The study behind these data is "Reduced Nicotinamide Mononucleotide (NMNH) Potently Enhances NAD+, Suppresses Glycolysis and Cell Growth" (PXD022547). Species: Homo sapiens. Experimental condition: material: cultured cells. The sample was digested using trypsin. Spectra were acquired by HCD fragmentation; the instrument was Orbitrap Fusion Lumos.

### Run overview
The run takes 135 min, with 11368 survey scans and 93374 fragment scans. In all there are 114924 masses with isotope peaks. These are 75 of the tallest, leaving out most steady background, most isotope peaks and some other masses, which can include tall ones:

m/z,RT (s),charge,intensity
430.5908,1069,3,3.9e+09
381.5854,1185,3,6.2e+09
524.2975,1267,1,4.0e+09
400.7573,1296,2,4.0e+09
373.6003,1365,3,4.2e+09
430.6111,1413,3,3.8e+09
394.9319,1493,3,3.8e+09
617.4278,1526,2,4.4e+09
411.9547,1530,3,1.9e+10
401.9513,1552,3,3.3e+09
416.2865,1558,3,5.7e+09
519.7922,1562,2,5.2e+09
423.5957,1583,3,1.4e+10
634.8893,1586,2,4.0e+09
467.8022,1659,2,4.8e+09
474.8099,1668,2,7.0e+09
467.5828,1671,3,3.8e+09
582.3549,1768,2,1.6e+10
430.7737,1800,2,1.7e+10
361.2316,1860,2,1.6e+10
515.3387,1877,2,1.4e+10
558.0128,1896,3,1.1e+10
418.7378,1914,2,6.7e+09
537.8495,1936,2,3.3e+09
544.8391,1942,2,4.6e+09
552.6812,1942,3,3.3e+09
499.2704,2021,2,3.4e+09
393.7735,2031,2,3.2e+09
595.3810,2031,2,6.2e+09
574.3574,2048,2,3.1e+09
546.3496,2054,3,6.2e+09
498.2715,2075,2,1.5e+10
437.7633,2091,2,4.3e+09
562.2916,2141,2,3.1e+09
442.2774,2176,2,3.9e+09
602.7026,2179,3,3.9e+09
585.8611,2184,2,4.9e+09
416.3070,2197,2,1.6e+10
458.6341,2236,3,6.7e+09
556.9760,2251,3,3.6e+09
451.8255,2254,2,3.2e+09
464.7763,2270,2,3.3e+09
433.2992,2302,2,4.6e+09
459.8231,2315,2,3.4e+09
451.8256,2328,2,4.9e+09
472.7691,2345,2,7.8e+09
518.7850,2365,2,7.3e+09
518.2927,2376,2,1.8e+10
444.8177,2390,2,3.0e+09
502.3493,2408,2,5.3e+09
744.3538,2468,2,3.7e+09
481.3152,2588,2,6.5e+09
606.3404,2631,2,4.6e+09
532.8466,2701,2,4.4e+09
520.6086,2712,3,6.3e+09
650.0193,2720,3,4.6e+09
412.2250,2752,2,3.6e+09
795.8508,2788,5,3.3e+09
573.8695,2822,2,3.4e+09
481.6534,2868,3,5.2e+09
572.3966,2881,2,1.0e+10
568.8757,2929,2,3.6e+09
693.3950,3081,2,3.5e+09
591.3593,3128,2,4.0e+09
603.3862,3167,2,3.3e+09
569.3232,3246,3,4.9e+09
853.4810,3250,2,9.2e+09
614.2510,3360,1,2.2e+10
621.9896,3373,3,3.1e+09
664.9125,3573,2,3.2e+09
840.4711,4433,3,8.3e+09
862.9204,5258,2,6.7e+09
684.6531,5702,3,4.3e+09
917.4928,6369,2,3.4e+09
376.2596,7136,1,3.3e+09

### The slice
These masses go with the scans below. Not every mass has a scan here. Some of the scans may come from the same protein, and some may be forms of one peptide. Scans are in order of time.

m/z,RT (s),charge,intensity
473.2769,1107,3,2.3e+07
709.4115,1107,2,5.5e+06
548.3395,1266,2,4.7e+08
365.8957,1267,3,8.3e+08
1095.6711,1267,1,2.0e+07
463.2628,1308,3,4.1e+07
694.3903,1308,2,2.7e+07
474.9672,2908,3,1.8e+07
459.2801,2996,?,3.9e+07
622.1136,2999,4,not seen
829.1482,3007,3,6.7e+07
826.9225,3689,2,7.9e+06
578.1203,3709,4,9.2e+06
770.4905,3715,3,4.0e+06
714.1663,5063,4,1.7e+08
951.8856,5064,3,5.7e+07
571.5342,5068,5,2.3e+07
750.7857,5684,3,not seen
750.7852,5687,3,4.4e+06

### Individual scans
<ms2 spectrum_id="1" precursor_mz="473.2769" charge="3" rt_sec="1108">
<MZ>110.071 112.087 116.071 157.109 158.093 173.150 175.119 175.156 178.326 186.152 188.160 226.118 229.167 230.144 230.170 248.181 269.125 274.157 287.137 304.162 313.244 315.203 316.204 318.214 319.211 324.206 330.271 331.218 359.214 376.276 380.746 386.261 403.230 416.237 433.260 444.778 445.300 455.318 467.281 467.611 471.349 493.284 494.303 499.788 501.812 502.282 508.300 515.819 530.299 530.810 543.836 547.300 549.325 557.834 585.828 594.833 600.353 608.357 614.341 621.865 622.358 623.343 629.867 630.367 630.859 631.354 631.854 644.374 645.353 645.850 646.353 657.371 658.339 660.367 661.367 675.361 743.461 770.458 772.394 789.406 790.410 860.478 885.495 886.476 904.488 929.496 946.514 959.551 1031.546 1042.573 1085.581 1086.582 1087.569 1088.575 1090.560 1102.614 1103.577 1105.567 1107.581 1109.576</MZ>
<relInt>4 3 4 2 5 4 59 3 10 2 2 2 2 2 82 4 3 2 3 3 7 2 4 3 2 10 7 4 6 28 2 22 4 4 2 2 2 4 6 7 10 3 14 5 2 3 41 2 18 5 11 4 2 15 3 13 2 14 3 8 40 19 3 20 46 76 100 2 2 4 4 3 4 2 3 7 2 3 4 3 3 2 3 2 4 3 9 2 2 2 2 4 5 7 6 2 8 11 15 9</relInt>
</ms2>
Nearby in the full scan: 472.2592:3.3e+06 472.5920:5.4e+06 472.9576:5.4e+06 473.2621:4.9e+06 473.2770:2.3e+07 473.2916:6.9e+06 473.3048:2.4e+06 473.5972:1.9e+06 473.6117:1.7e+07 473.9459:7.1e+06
Fragment assignments:
imm. R-NH3: 112.087
y1-H2O+: 157.109
y1-NH3+: 158.093
y1+: 175.119
intact tag: 230.170
y2-NH3+: 287.137
y2+: 304.162
a1+: 331.218
b1+: 359.214
y4++: 380.746
y3+: 403.230
b2+: 416.237
y5++: 444.778
y6-NH3++: 493.284
b5-NH3++: 499.788
a3+: 502.282
b5++: 508.300
b6-NH3++: 549.325
b6++: 557.834
b7++: 622.358
b4+: 658.339
y4-NH3+: 743.461
Assignment: (tmt)-EGNQK(tmt)VER
Certainty: confident
Alternatives: -
From: Optineurin (OPTN, Q96CV9)

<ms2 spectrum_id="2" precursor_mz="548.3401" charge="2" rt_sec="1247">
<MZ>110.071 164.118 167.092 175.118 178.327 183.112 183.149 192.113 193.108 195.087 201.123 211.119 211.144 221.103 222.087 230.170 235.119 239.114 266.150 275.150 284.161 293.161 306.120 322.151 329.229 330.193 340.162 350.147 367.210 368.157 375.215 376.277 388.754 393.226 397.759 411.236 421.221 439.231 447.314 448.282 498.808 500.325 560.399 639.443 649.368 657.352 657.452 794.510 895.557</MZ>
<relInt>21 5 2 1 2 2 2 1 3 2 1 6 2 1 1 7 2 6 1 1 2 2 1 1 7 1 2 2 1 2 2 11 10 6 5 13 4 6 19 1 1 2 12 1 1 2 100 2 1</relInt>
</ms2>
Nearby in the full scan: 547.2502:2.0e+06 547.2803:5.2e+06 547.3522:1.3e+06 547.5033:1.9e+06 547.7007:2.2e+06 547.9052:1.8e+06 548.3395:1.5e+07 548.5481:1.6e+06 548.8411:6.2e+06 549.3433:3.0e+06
Fragment assignments:
imm. H: 110.071
b2-H2O+: 183.112
int PL-CO: 183.149
b2+: 201.123
int TH-CO: 211.119
int PL: 211.144
int TH-H2O: 221.103
intact tag: 230.170
int HP: 235.119
int TH: 239.114
b3-H2O+: 284.161
int TTH-H2O: 322.151
y4++: 329.229
int TTH: 340.162
y1+: 376.277
y5++: 397.759
a4+: 411.236
b4-H2O+: 421.221
b4+: 439.231
y2+: 447.314
y6++: 448.282
y7++: 498.808
y3+: 560.399
y4-H2O+: 639.443
b6+: 649.368
y4+: 657.452
y5+: 794.510
y6+: 895.557
Assignment: VTTHPLAK(tmt)
Certainty: confident
Alternatives: -
From: Parkinson disease protein 7 (PARK7, Q99497)

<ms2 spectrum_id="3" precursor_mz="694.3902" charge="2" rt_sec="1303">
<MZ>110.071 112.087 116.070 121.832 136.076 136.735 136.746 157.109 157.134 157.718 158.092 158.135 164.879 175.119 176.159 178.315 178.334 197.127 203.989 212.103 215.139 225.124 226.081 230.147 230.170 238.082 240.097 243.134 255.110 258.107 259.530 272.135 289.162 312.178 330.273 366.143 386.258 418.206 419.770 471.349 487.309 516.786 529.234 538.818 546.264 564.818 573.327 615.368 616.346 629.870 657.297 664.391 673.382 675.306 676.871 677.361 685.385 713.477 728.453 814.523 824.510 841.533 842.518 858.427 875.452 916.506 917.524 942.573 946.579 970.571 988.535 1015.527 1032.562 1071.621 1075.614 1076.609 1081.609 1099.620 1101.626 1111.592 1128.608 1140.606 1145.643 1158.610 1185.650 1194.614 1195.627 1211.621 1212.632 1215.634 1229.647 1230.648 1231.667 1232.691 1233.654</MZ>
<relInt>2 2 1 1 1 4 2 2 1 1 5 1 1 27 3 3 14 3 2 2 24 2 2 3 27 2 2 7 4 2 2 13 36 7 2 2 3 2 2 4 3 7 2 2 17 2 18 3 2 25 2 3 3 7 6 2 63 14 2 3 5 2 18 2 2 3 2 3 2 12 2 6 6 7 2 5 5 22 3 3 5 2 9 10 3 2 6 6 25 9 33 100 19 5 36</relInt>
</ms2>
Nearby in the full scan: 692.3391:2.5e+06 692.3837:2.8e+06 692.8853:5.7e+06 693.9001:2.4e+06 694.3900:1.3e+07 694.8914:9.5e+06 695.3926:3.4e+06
Fragment assignments:
imm. R-NH3: 112.087
y1-H2O+: 157.109
y1-NH3+: 158.092
y1+: 175.119
a2+: 215.139
b2-H2O+: 225.124
intact tag: 230.170
int EQ-H2O: 240.097
b2+: 243.134
int EQ: 258.107
y2-NH3+: 272.135
y2+: 289.162
y3+: 418.206
int LK(tmt): 471.349
int K(tmt)E: 487.309
y6++: 516.786
y4-NH3+: 529.234
y4+: 546.264
y7-NH3++: 564.818
y7++: 573.327
int K(tmt)EQ: 615.368
y8++: 629.870
y5-H2O+: 657.297
y5+: 675.306
precursor-H2O++: 685.385
b4+: 713.477
int LK(tmt)EQ: 728.453
a5+: 814.523
b5-H2O+: 824.510
b5+: 842.518
b6+: 970.571
y6-NH3+: 1015.527
y6+: 1032.562
a7+: 1071.621
b7-H2O+: 1081.609
b7+: 1099.620
y7+: 1145.643
Assignment: EILK(tmt)EQENR
Certainty: confident
Alternatives: -
From: Parkinson disease protein 7 (PARK7, Q99497)

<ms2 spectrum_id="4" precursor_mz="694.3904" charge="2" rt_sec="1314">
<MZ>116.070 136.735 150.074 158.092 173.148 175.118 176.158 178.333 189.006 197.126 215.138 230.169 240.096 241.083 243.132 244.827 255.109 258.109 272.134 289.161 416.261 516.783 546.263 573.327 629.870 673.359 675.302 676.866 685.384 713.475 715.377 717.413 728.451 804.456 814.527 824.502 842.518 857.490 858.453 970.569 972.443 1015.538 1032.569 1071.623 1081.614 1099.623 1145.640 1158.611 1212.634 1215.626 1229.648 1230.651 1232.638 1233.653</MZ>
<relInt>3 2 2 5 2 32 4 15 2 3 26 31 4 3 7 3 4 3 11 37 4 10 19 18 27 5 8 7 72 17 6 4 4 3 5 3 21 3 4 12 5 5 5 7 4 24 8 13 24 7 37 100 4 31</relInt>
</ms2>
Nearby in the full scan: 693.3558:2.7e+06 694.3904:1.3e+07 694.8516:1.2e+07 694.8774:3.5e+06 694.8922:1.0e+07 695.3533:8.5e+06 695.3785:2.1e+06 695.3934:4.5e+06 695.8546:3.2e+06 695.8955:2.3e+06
The same precursor as scan 3 and at about the same time. Recurring here: scan 3's y2+, y4+, y5+, y6+, y6++, y7+, y7++ and y8++.
Fragment assignments:
y1-NH3+: 158.092
y1+: 175.118
a2+: 215.138
intact tag: 230.169
int EQ-H2O: 240.096
b2+: 243.132
int EQ: 258.109
y2-NH3+: 272.134
y2+: 289.161
y6++: 516.783
y4+: 546.263
y7++: 573.327
y8++: 629.870
y5+: 675.302
precursor-H2O++: 685.384
b4+: 713.475
int LK(tmt)EQ: 728.451
a5+: 814.527
b5-H2O+: 824.502
b5+: 842.518
b6+: 970.569
y6-NH3+: 1015.538
y6+: 1032.569
a7+: 1071.623
b7-H2O+: 1081.614
b7+: 1099.623
y7+: 1145.640
Assignment: EILK(tmt)EQENR
Certainty: confident
Alternatives: -
From: Parkinson disease protein 7 (PARK7, Q99497)

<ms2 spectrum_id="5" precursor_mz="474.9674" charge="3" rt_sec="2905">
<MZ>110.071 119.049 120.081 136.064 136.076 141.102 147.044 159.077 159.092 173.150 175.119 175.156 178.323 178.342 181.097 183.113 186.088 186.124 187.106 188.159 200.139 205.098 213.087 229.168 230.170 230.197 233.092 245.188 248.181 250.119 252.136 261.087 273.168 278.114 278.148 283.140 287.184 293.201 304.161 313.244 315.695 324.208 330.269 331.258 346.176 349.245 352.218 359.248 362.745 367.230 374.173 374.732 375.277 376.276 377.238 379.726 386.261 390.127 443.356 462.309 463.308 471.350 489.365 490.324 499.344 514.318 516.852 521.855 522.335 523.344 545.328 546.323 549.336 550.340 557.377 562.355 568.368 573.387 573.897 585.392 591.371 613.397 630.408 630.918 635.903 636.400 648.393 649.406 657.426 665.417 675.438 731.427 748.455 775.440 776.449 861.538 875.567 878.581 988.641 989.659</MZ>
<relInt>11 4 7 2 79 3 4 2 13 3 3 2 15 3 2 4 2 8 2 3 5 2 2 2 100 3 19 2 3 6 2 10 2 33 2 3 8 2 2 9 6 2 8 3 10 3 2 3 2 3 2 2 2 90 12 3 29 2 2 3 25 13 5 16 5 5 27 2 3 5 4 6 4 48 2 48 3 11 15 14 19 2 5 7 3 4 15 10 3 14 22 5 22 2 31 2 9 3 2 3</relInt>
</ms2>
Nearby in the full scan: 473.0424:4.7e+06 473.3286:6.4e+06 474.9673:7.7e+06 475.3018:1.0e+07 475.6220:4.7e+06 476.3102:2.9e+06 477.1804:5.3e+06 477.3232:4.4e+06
Fragment assignments:
imm. Y: 136.076
imm. W: 159.092
intact tag: 230.170
a2+: 250.119
b2-NH3+: 261.087
y2-NH3++: 273.168
b2+: 278.114
y1-NH3+: 359.248
b3-NH3+: 374.173
b4++: 374.732
y1+: 376.276
y4++: 516.852
y2-NH3+: 545.328
y2+: 562.355
int NIK(tmt): 585.392
y3-H2O+: 657.426
y3+: 675.438
b4-NH3+: 731.427
b4+: 748.455
b5+: 861.538
Assignment: YNIK(tmt)LWK(tmt)
Certainty: confident
Alternatives: -
From: Serine/threonine-protein phosphatase PP1-alpha catalytic subunit (PPP1CA, P62136) (or a close relative)

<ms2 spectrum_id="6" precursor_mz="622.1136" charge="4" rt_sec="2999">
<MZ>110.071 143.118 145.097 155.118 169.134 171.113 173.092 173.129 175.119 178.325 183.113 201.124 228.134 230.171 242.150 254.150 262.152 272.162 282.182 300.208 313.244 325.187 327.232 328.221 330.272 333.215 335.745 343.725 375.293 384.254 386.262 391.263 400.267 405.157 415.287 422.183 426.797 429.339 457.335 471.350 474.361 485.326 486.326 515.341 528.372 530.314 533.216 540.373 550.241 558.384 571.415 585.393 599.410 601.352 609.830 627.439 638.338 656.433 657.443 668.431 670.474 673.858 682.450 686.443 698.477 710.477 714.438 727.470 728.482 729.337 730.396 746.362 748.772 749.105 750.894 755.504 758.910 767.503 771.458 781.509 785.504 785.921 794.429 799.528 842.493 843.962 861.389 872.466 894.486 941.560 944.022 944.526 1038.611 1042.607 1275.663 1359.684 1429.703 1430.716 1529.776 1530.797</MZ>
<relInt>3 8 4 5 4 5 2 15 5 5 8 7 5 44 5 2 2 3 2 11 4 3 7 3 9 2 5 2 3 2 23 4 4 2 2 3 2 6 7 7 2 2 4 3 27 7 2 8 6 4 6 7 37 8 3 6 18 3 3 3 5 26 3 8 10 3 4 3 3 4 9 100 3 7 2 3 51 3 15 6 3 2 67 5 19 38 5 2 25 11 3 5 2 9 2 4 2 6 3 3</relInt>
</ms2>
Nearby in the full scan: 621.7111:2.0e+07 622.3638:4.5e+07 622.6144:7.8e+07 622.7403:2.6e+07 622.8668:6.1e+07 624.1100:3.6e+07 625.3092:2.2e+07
Fragment assignments:
int GI-CO: 143.118
int GI: 171.113
int VT-CO: 173.129
y1+: 175.119
int VT-H2O: 183.113
int VT: 201.124
int VQ: 228.134
intact tag: 230.171
b3+: 242.150
int TVA-H2O: 254.150
y2+: 262.152
int TVA: 272.162
b4++: 300.208
int PVQ: 325.187
b6-H2O++: 391.263
b6++: 400.267
y3-NH3+: 405.157
int GK(tmt): 415.287
y3+: 422.183
int K(tmt)V-CO: 429.339
int K(tmt)V: 457.335
int IK(tmt): 471.350
int AGK(tmt): 486.326
int GIK(tmt): 528.372
int GK(tmt)D: 530.314
y4-NH3+: 533.216
int K(tmt)VT-H2O: 540.373
y4+: 550.241
int K(tmt)VT: 558.384
a4+: 571.415
b4+: 599.410
int AGK(tmt)D: 601.352
y8++: 609.830
int GIK(tmt)V: 627.439
y9++: 638.338
y10++: 673.858
b5+: 698.477
y6-NH3+: 729.337
y11++: 730.396
y6+: 746.362
y17+++: 748.772
y17+++ 13C: 749.105
y12++: 758.910
b6-H2O+: 781.509
y13-NH3++: 785.921
y13++: 794.429
b6+: 799.528
y14++: 843.962
y7+: 861.389
y15++: 894.486
y16++: 944.022
y16++ 13C: 944.526
y9+: 1275.663
Assignment: AGIK(tmt)VTVAGLAGK(tmt)DPVQC(cam)SR
Certainty: confident
Alternatives: -
From: Parkinson disease protein 7 (PARK7, Q99497)

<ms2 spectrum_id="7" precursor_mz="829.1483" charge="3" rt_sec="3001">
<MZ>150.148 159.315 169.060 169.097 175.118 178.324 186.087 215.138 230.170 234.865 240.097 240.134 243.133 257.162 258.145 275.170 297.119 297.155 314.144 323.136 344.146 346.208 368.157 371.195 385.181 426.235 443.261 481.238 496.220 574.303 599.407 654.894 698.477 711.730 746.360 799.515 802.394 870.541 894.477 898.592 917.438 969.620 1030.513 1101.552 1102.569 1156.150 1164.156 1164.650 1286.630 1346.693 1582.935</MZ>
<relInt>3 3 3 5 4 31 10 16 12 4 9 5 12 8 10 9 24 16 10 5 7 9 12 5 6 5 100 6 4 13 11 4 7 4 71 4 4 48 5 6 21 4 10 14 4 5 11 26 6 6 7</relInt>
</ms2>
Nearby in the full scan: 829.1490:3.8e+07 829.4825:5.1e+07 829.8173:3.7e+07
The same neutral mass as scan 6, in a different charge state and at about the same time. The peaks in common include scan 6's b4+, b5+, b6+, y1+, y6+ and y15++.
Fragment assignments:
y1+: 175.118
intact tag: 230.170
b4+: 599.407
b5+: 698.477
y6+: 746.360
b6+: 799.515
b14++: 870.541
y15++: 894.477
b7+: 898.592
b8+: 969.620
b19++: 1156.150
y10+: 1346.693
Assignment: AGIK(tmt)VTVAGLAGK(tmt)DPVQC(cam)SR
Certainty: fairly confident
Alternatives: -
From: Parkinson disease protein 7 (PARK7, Q99497)

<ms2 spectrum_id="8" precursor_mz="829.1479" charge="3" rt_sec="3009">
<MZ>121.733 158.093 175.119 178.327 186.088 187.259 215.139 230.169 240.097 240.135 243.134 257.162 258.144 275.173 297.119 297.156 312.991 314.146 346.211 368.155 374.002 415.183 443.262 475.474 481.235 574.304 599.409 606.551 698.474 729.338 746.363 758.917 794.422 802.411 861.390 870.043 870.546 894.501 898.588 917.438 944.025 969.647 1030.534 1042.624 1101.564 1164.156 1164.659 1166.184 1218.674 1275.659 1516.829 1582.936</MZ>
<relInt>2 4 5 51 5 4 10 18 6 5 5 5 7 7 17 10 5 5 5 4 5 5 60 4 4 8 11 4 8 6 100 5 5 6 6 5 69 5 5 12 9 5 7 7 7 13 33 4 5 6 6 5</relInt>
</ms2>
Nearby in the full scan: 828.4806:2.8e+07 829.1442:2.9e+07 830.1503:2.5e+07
Same precursor as scan 7 and at about the same time. The peaks in common include that scan's b4+, b5+, b7+, b14++, y1+ and y6+.
Fragment assignments:
y1-NH3+: 158.093
y1+: 175.119
intact tag: 230.169
b4+: 599.409
b5+: 698.474
y6-NH3+: 729.338
y6+: 746.363
y12++: 758.917
y13++: 794.422
y7+: 861.390
b14++: 870.546
y15++: 894.501
b7+: 898.588
y16++: 944.025
b8+: 969.647
y9+: 1275.659
y12+: 1516.829
Assignment: AGIK(tmt)VTVAGLAGK(tmt)DPVQC(cam)SR
Certainty: fairly confident
Alternatives: -
From: Parkinson disease protein 7 (PARK7, Q99497)

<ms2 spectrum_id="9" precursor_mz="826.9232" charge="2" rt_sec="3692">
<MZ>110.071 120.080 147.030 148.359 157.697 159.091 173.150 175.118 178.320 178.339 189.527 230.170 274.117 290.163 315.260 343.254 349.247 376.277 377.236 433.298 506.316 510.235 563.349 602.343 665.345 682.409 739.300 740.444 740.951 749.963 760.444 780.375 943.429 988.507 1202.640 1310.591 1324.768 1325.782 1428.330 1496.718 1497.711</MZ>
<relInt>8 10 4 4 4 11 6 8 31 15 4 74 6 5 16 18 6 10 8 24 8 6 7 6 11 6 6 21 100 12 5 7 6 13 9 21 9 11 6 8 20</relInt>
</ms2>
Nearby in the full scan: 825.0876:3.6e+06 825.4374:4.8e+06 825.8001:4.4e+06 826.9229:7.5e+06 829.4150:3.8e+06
Fragment assignments:
imm. F: 120.080
intact tag: 230.170
a1+: 315.260
b1+: 343.254
y1+: 376.277
b2+: 506.316
b3+: 563.349
y3+: 665.345
y4+: 780.375
y5+: 943.429
b6+: 988.507
y8+: 1310.591
Assignment: (tmt)-IYGFYDEC(cam)K(tmt)
Certainty: confident
Alternatives: -
From: Serine/threonine-protein phosphatase PP1-alpha catalytic subunit (PPP1CA, P62136) (or a close relative)

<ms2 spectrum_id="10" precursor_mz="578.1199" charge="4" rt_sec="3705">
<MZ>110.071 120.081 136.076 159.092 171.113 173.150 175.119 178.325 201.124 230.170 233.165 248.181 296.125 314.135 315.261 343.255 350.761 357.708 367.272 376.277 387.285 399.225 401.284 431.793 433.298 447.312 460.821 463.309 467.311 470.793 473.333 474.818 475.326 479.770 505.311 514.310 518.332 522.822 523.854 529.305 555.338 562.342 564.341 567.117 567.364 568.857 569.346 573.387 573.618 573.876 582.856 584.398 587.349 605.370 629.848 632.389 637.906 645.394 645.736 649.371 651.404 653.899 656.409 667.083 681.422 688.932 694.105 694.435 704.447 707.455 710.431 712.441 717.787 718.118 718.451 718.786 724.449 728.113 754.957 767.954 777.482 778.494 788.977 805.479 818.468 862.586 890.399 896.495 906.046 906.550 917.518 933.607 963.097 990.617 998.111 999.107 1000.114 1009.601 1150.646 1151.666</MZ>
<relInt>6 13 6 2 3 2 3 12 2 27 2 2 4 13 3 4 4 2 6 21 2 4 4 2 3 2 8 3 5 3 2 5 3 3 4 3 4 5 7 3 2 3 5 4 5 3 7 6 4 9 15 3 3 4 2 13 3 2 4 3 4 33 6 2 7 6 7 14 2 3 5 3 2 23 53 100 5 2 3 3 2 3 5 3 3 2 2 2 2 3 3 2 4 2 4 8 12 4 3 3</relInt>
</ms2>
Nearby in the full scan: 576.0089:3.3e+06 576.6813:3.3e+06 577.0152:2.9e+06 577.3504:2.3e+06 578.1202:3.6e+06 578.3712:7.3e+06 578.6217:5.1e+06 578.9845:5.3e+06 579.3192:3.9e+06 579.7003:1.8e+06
Fragment assignments:
imm. F: 120.081
intact tag: 230.170
a1+: 315.261
b1+: 343.255
b2++: 350.761
y2++: 367.272
y1+: 376.277
b3++: 401.284
y3++: 431.793
y4++: 467.311
b4++: 474.818
b5++: 518.332
y5++: 523.854
y6++: 573.387
precursor-H2O++++: 573.618
b6++: 582.856
b7++: 632.389
y7++: 637.906
b11+++: 645.394
y11+++: 656.409
y8++: 681.422
b8++: 688.932
b9++: 724.449
y9++: 754.957
b10++: 788.977
y10++: 805.479
y3+: 862.586
y4+: 933.607
Assignment: (tmt)-IK(tmt)TFSEVLAEK(tmt)K(tmt)
Certainty: confident
Alternatives: -
From: Zinc finger CCCH domain-containing protein 11A (ZC3H11A, O75152)

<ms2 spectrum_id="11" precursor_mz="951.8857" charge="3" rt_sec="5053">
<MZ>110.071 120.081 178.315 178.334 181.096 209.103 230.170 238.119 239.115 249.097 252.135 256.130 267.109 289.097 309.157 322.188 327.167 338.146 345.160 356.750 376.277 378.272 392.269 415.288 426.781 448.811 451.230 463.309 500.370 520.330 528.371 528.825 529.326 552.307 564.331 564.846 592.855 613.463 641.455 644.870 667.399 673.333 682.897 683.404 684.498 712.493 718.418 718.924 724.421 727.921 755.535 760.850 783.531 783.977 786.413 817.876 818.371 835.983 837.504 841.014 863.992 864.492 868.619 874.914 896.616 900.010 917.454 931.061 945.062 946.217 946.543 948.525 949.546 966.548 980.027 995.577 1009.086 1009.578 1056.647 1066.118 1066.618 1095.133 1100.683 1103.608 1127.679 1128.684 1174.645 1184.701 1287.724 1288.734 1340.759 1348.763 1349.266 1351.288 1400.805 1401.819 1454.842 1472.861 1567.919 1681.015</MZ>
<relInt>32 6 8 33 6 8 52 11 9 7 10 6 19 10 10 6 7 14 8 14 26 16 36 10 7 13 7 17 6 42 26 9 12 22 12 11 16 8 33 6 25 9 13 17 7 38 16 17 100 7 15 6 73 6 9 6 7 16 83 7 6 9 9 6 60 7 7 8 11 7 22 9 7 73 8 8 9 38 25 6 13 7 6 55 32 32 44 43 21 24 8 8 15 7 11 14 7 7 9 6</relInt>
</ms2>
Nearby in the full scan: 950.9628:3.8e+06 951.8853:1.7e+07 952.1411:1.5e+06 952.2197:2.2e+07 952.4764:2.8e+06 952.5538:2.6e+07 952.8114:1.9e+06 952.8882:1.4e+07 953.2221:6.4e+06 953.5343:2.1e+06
Fragment assignments:
imm. H: 110.071
imm. F: 120.081
int AH: 209.103
intact tag: 230.170
int GPT-H2O: 238.119
int HE-CO: 239.115
int HE-H2O: 249.097
int GPT: 256.130
int HE: 267.109
int C(cam)AG: 289.097
int LAH: 322.188
int AGPT: 327.167
int AHE: 338.146
int AIC(cam): 345.160
b5++: 356.750
y1+: 376.277
b6++: 392.269
b2+: 415.288
b7++: 448.811
int LAHE: 451.230
y2+: 463.309
y3+: 520.330
b3+: 528.371
b8++: 528.825
b8++ 13C: 529.326
y8++: 552.307
b10++: 592.855
a4+: 613.463
b4+: 641.455
y4+: 667.399
b12-H2O++: 682.897
b12-H2O++ 13C: 683.404
a5+: 684.498
b5+: 712.493
b13-H2O++: 718.418
b13-H2O++ 13C: 718.924
y5+: 724.421
y12-NH3++: 727.921
a6+: 755.535
b6+: 783.531
y6+: 837.504
y15++: 863.992
y15++ 13C: 864.492
a7+: 868.619
b7+: 896.616
precursor-NH3+++: 946.217
precursor-NH3+++ 13C: 946.543
y7+: 966.548
b18++: 1009.086
b8+: 1056.647
y8+: 1103.608
b9+: 1127.679
b9+ 13C: 1128.684
y9+: 1174.645
b10+: 1184.701
y10+: 1287.724
y10+ 13C: 1288.734
y11+: 1400.805
y11+ 13C: 1401.819
Assignment: K(tmt)GLIAAIC(cam)AGPTALLAHEIGFGSK(tmt)
Certainty: confident
Alternatives: -
From: Parkinson disease protein 7 (PARK7, Q99497)

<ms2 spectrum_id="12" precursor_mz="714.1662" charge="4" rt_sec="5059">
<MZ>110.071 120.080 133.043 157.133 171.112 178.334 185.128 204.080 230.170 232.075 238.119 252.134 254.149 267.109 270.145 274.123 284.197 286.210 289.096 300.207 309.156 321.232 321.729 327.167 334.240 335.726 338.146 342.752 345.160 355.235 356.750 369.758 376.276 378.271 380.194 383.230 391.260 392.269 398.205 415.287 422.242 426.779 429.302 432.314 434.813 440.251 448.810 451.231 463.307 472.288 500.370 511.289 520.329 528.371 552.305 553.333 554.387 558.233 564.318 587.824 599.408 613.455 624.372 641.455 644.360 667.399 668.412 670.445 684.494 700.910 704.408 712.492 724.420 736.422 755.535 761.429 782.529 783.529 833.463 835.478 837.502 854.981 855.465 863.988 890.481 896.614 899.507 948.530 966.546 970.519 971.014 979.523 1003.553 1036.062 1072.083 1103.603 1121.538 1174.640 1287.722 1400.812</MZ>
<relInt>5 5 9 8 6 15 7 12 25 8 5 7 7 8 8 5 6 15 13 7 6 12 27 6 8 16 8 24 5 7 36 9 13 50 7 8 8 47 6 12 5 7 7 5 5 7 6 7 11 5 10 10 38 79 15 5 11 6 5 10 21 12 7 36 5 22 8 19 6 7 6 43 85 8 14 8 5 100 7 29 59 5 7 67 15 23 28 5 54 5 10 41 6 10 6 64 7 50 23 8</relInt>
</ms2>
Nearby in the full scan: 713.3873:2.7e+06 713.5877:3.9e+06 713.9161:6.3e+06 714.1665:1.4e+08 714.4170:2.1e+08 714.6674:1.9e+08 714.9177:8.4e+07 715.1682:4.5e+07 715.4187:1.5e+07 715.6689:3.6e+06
The same neutral mass as scan 11, at another charge and at about the same time. The peaks in common include that scan's y6+, y7+, y8+, y8++, y9+, y10+, y11+ and y15++.
Fragment assignments:
imm. H: 110.071
imm. F: 120.080
imm. C(cam): 133.043
int IA-CO: 157.133
int GL: 171.112
int IA: 185.128
int C(cam)A-CO: 204.080
intact tag: 230.170
int C(cam)A: 232.075
int PTA-H2O: 252.134
int HE: 267.109
int PTA: 270.145
int IC(cam): 274.123
int GLI: 284.197
int C(cam)AG: 289.096
b4++: 321.232
int AGPT: 327.167
int AHE: 338.146
int AIC(cam): 345.160
int GLIA: 355.235
b5++: 356.750
y1+: 376.276
int HEI: 380.194
int PTAL: 383.230
b6++: 392.269
b2+: 415.287
b7++: 448.810
int LAHE: 451.231
y2+: 463.307
y3+: 520.329
b3+: 528.371
y8++: 552.305
y9++: 587.824
b4+: 641.455
y4+: 667.399
a5+: 684.494
y11++: 700.910
b5+: 712.492
y5+: 724.420
y12++: 736.422
a6+: 755.535
b6+: 783.529
y14++: 835.478
y6+: 837.502
y15-H2O++: 854.981
y15++: 863.988
b7+: 896.614
y16++: 899.507
y7-H2O+: 948.530
y7+: 966.546
y17-H2O++: 970.519
y17-NH3++: 971.014
y17++: 979.523
y18++: 1036.062
y8+: 1103.603
y9+: 1174.640
y10+: 1287.722
y11+: 1400.812
Assignment: K(tmt)GLIAAIC(cam)AGPTALLAHEIGFGSK(tmt)
Certainty: confident
Alternatives: -
From: Parkinson disease protein 7 (PARK7, Q99497)

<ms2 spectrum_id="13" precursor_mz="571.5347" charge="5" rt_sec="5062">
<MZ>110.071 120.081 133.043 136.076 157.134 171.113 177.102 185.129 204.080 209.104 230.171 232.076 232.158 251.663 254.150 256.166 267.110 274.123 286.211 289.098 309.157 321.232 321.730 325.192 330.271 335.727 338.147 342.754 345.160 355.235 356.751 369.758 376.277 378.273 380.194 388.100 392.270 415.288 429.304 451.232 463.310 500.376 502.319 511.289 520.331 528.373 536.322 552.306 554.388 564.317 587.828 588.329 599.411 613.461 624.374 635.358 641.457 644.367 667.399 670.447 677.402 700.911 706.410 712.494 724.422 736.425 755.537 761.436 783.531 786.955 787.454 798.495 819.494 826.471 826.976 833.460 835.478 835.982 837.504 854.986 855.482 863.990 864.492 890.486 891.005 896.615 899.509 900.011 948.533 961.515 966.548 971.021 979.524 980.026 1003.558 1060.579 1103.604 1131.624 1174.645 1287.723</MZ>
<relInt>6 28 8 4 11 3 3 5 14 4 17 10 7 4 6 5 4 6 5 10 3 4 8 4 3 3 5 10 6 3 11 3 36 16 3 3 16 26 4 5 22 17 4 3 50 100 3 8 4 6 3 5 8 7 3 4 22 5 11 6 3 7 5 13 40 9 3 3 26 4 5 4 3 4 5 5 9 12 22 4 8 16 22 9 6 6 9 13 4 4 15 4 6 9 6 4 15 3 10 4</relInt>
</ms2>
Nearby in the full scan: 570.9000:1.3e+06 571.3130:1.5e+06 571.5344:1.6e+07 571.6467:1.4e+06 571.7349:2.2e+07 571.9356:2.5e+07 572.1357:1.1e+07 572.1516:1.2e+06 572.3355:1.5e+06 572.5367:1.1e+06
The same neutral mass as scan 12, in a different charge state and at about the same time. Recurring here: that scan's y9++, y10+, y11++, y12++, y14++, y15++, y16++ and y17++.
Fragment assignments:
imm. H: 110.071
imm. F: 120.081
imm. C(cam): 133.043
int IA-CO: 157.134
int GL: 171.113
int IA: 185.129
int C(cam)A-CO: 204.080
int AH: 209.104
intact tag: 230.171
int C(cam)A: 232.076
y2++: 232.158
y3-H2O++: 251.663
int IAA: 256.166
int HE: 267.110
int IC(cam): 274.123
int C(cam)AG: 289.098
b4++: 321.232
a1+: 330.271
int AHE: 338.147
int AIC(cam): 345.160
int GLIA: 355.235
b5++: 356.751
y1+: 376.277
int HEI: 380.194
b6++: 392.270
b2+: 415.288
int LAHE: 451.232
y2+: 463.310
a3+: 500.376
y3-H2O+: 502.319
y3+: 520.331
b3+: 528.373
y8++: 552.306
y9++: 587.828
a4+: 613.461
y10-H2O++: 635.358
b4+: 641.457
y10++: 644.367
y4+: 667.399
y11++: 700.911
y5-H2O+: 706.410
b5+: 712.494
y5+: 724.422
y12++: 736.425
a6+: 755.537
b6+: 783.531
y13++: 786.955
y13++ 13C: 787.454
y6-H2O+: 819.494
y14-H2O++: 826.471
y14-H2O++ 13C: 826.976
y14++: 835.478
y14++ 13C: 835.982
y6+: 837.504
y15-H2O++: 854.986
y15-NH3++: 855.482
y15++: 863.990
y15++ 13C: 864.492
b7+: 896.615
y16++: 899.509
y16++ 13C: 900.011
y7-H2O+: 948.533
y7+: 966.548
y17++: 979.524
y17++ 13C: 980.026
y8+: 1103.604
y9+: 1174.645
y10+: 1287.723
Assignment: K(tmt)GLIAAIC(cam)AGPTALLAHEIGFGSK(tmt)
Certainty: confident
Alternatives: -
From: Parkinson disease protein 7 (PARK7, Q99497)

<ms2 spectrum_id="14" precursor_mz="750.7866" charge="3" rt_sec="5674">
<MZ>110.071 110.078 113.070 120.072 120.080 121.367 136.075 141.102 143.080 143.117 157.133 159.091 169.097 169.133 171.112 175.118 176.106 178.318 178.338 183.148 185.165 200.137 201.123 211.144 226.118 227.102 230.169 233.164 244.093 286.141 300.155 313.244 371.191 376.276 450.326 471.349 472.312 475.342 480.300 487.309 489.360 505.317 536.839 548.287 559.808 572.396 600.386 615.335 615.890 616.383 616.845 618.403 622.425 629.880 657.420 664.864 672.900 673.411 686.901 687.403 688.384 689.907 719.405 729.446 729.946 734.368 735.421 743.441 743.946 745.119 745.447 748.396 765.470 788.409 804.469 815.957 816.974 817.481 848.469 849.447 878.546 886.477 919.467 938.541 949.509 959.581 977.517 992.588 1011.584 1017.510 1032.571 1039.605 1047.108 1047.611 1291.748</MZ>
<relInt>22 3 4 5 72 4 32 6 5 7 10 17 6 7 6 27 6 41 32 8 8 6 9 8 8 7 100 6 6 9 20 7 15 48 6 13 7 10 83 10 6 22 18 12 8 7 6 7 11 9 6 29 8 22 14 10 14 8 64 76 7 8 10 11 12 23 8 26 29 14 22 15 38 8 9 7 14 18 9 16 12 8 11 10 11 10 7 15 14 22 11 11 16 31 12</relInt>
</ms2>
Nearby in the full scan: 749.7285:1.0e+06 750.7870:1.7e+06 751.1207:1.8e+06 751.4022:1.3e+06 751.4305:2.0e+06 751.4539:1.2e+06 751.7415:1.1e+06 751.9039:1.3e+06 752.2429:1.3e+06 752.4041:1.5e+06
Fragment assignments:
imm. F: 120.080
imm. W: 159.091
intact tag: 230.169
y1+: 376.276
b5++: 480.300
b3+: 487.309
y2+: 505.317
b6++: 536.839
y3-H2O+: 600.386
y3+: 618.403
b7++: 629.880
b8++: 686.901
b8++ 13C: 687.403
b9++: 743.441
b9++ 13C: 743.946
precursor-NH3+++: 745.119
precursor-NH3+++ 13C: 745.447
y4+: 765.470
b10++: 816.974
b10++ 13C: 817.481
y5+: 878.546
b5+: 959.581
y6+: 992.588
y8+: 1291.748
Assignment: (tmt)-SLGK(tmt)DIWNIFLEK(tmt)
Certainty: confident
Alternatives: -
From: Rho guanine nucleotide exchange factor 11 (ARHGEF11, O15085)

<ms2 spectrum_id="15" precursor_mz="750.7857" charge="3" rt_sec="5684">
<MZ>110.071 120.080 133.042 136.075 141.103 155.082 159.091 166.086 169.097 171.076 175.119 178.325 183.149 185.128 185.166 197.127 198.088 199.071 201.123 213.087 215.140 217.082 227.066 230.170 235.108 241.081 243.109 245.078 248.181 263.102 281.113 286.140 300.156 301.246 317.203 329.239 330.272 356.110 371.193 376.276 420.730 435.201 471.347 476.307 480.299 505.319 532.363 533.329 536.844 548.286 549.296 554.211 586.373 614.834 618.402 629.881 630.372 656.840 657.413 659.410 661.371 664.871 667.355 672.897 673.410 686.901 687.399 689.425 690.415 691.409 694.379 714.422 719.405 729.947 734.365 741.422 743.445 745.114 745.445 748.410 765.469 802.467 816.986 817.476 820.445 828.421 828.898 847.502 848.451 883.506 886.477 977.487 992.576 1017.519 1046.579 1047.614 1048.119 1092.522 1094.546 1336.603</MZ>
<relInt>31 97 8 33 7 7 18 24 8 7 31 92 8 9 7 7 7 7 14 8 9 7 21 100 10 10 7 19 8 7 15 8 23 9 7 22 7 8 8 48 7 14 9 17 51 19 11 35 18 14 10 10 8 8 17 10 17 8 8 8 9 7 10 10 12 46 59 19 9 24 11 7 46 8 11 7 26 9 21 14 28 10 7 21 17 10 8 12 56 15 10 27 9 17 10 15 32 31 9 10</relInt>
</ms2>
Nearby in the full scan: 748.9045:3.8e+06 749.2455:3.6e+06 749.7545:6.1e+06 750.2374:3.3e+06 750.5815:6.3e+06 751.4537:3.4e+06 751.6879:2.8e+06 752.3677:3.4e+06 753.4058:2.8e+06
Same precursor as scan 14 and at about the same time. The peaks in common include scan 14's b7++, b8++, b9++, b10++, y1+, y2+, y3+ and y4+.
Fragment assignments:
imm. F: 120.080
imm. W: 159.091
intact tag: 230.170
b1+: 317.203
y1+: 376.276
b5++: 480.299
y2+: 505.319
b6++: 536.844
int K(tmt)DI: 586.373
y3+: 618.402
b7++: 629.881
b8++: 686.901
b8++ 13C: 687.399
b9++: 743.445
precursor-NH3+++: 745.114
precursor-NH3+++ 13C: 745.445
y4+: 765.469
b10++: 816.986
Assignment: (tmt)-SLGK(tmt)DIWNIFLEK(tmt)
Certainty: confident
Alternatives: -
From: Rho guanine nucleotide exchange factor 11 (ARHGEF11, O15085)

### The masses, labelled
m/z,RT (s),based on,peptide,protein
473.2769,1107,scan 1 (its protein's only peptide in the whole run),(tmt)-EGNQK(tmt)VER,OPTN (rests on one peptide)
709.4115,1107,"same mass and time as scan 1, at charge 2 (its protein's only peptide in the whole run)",(tmt)-EGNQK(tmt)VER,OPTN (rests on one peptide)
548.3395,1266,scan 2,VTTHPLAK(tmt),PARK7
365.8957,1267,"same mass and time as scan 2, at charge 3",VTTHPLAK(tmt),PARK7
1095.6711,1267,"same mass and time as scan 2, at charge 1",VTTHPLAK(tmt),PARK7
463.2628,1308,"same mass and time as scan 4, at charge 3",EILK(tmt)EQENR,PARK7
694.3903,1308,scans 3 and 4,EILK(tmt)EQENR,PARK7
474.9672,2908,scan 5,YNIK(tmt)LWK(tmt),PPP1CA (or a close relative)
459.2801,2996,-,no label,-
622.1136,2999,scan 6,AGIK(tmt)VTVAGLAGK(tmt)DPVQC(cam)SR,PARK7
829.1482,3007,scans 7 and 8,AGIK(tmt)VTVAGLAGK(tmt)DPVQC(cam)SR,PARK7
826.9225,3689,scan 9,(tmt)-IYGFYDEC(cam)K(tmt),PPP1CA (or a close relative)
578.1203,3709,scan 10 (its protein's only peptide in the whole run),(tmt)-IK(tmt)TFSEVLAEK(tmt)K(tmt),ZC3H11A (rests on one peptide)
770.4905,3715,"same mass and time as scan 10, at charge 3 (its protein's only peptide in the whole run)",(tmt)-IK(tmt)TFSEVLAEK(tmt)K(tmt),ZC3H11A (rests on one peptide)
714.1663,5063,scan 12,K(tmt)GLIAAIC(cam)AGPTALLAHEIGFGSK(tmt),PARK7
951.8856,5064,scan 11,K(tmt)GLIAAIC(cam)AGPTALLAHEIGFGSK(tmt),PARK7
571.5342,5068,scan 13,K(tmt)GLIAAIC(cam)AGPTALLAHEIGFGSK(tmt),PARK7
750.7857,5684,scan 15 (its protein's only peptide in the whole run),(tmt)-SLGK(tmt)DIWNIFLEK(tmt),ARHGEF11 (rests on one peptide)
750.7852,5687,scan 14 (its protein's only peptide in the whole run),(tmt)-SLGK(tmt)DIWNIFLEK(tmt),ARHGEF11 (rests on one peptide)

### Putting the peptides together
- Scans 2, 3, 4, 6, 7, 8, 11, 12 and 13: 4 peptides of Parkinson disease protein 7 (PARK7, Q99497). These scans cover residues 29-48 and 90-130 of its 189 residues.
- Scans 5 and 9: 2 peptides of Serine/threonine-protein phosphatase PP1-alpha catalytic subunit (PPP1CA, P62136). These scans cover residues 133-141 and 144-150 of its 330 residues. Each could also come from a close relative.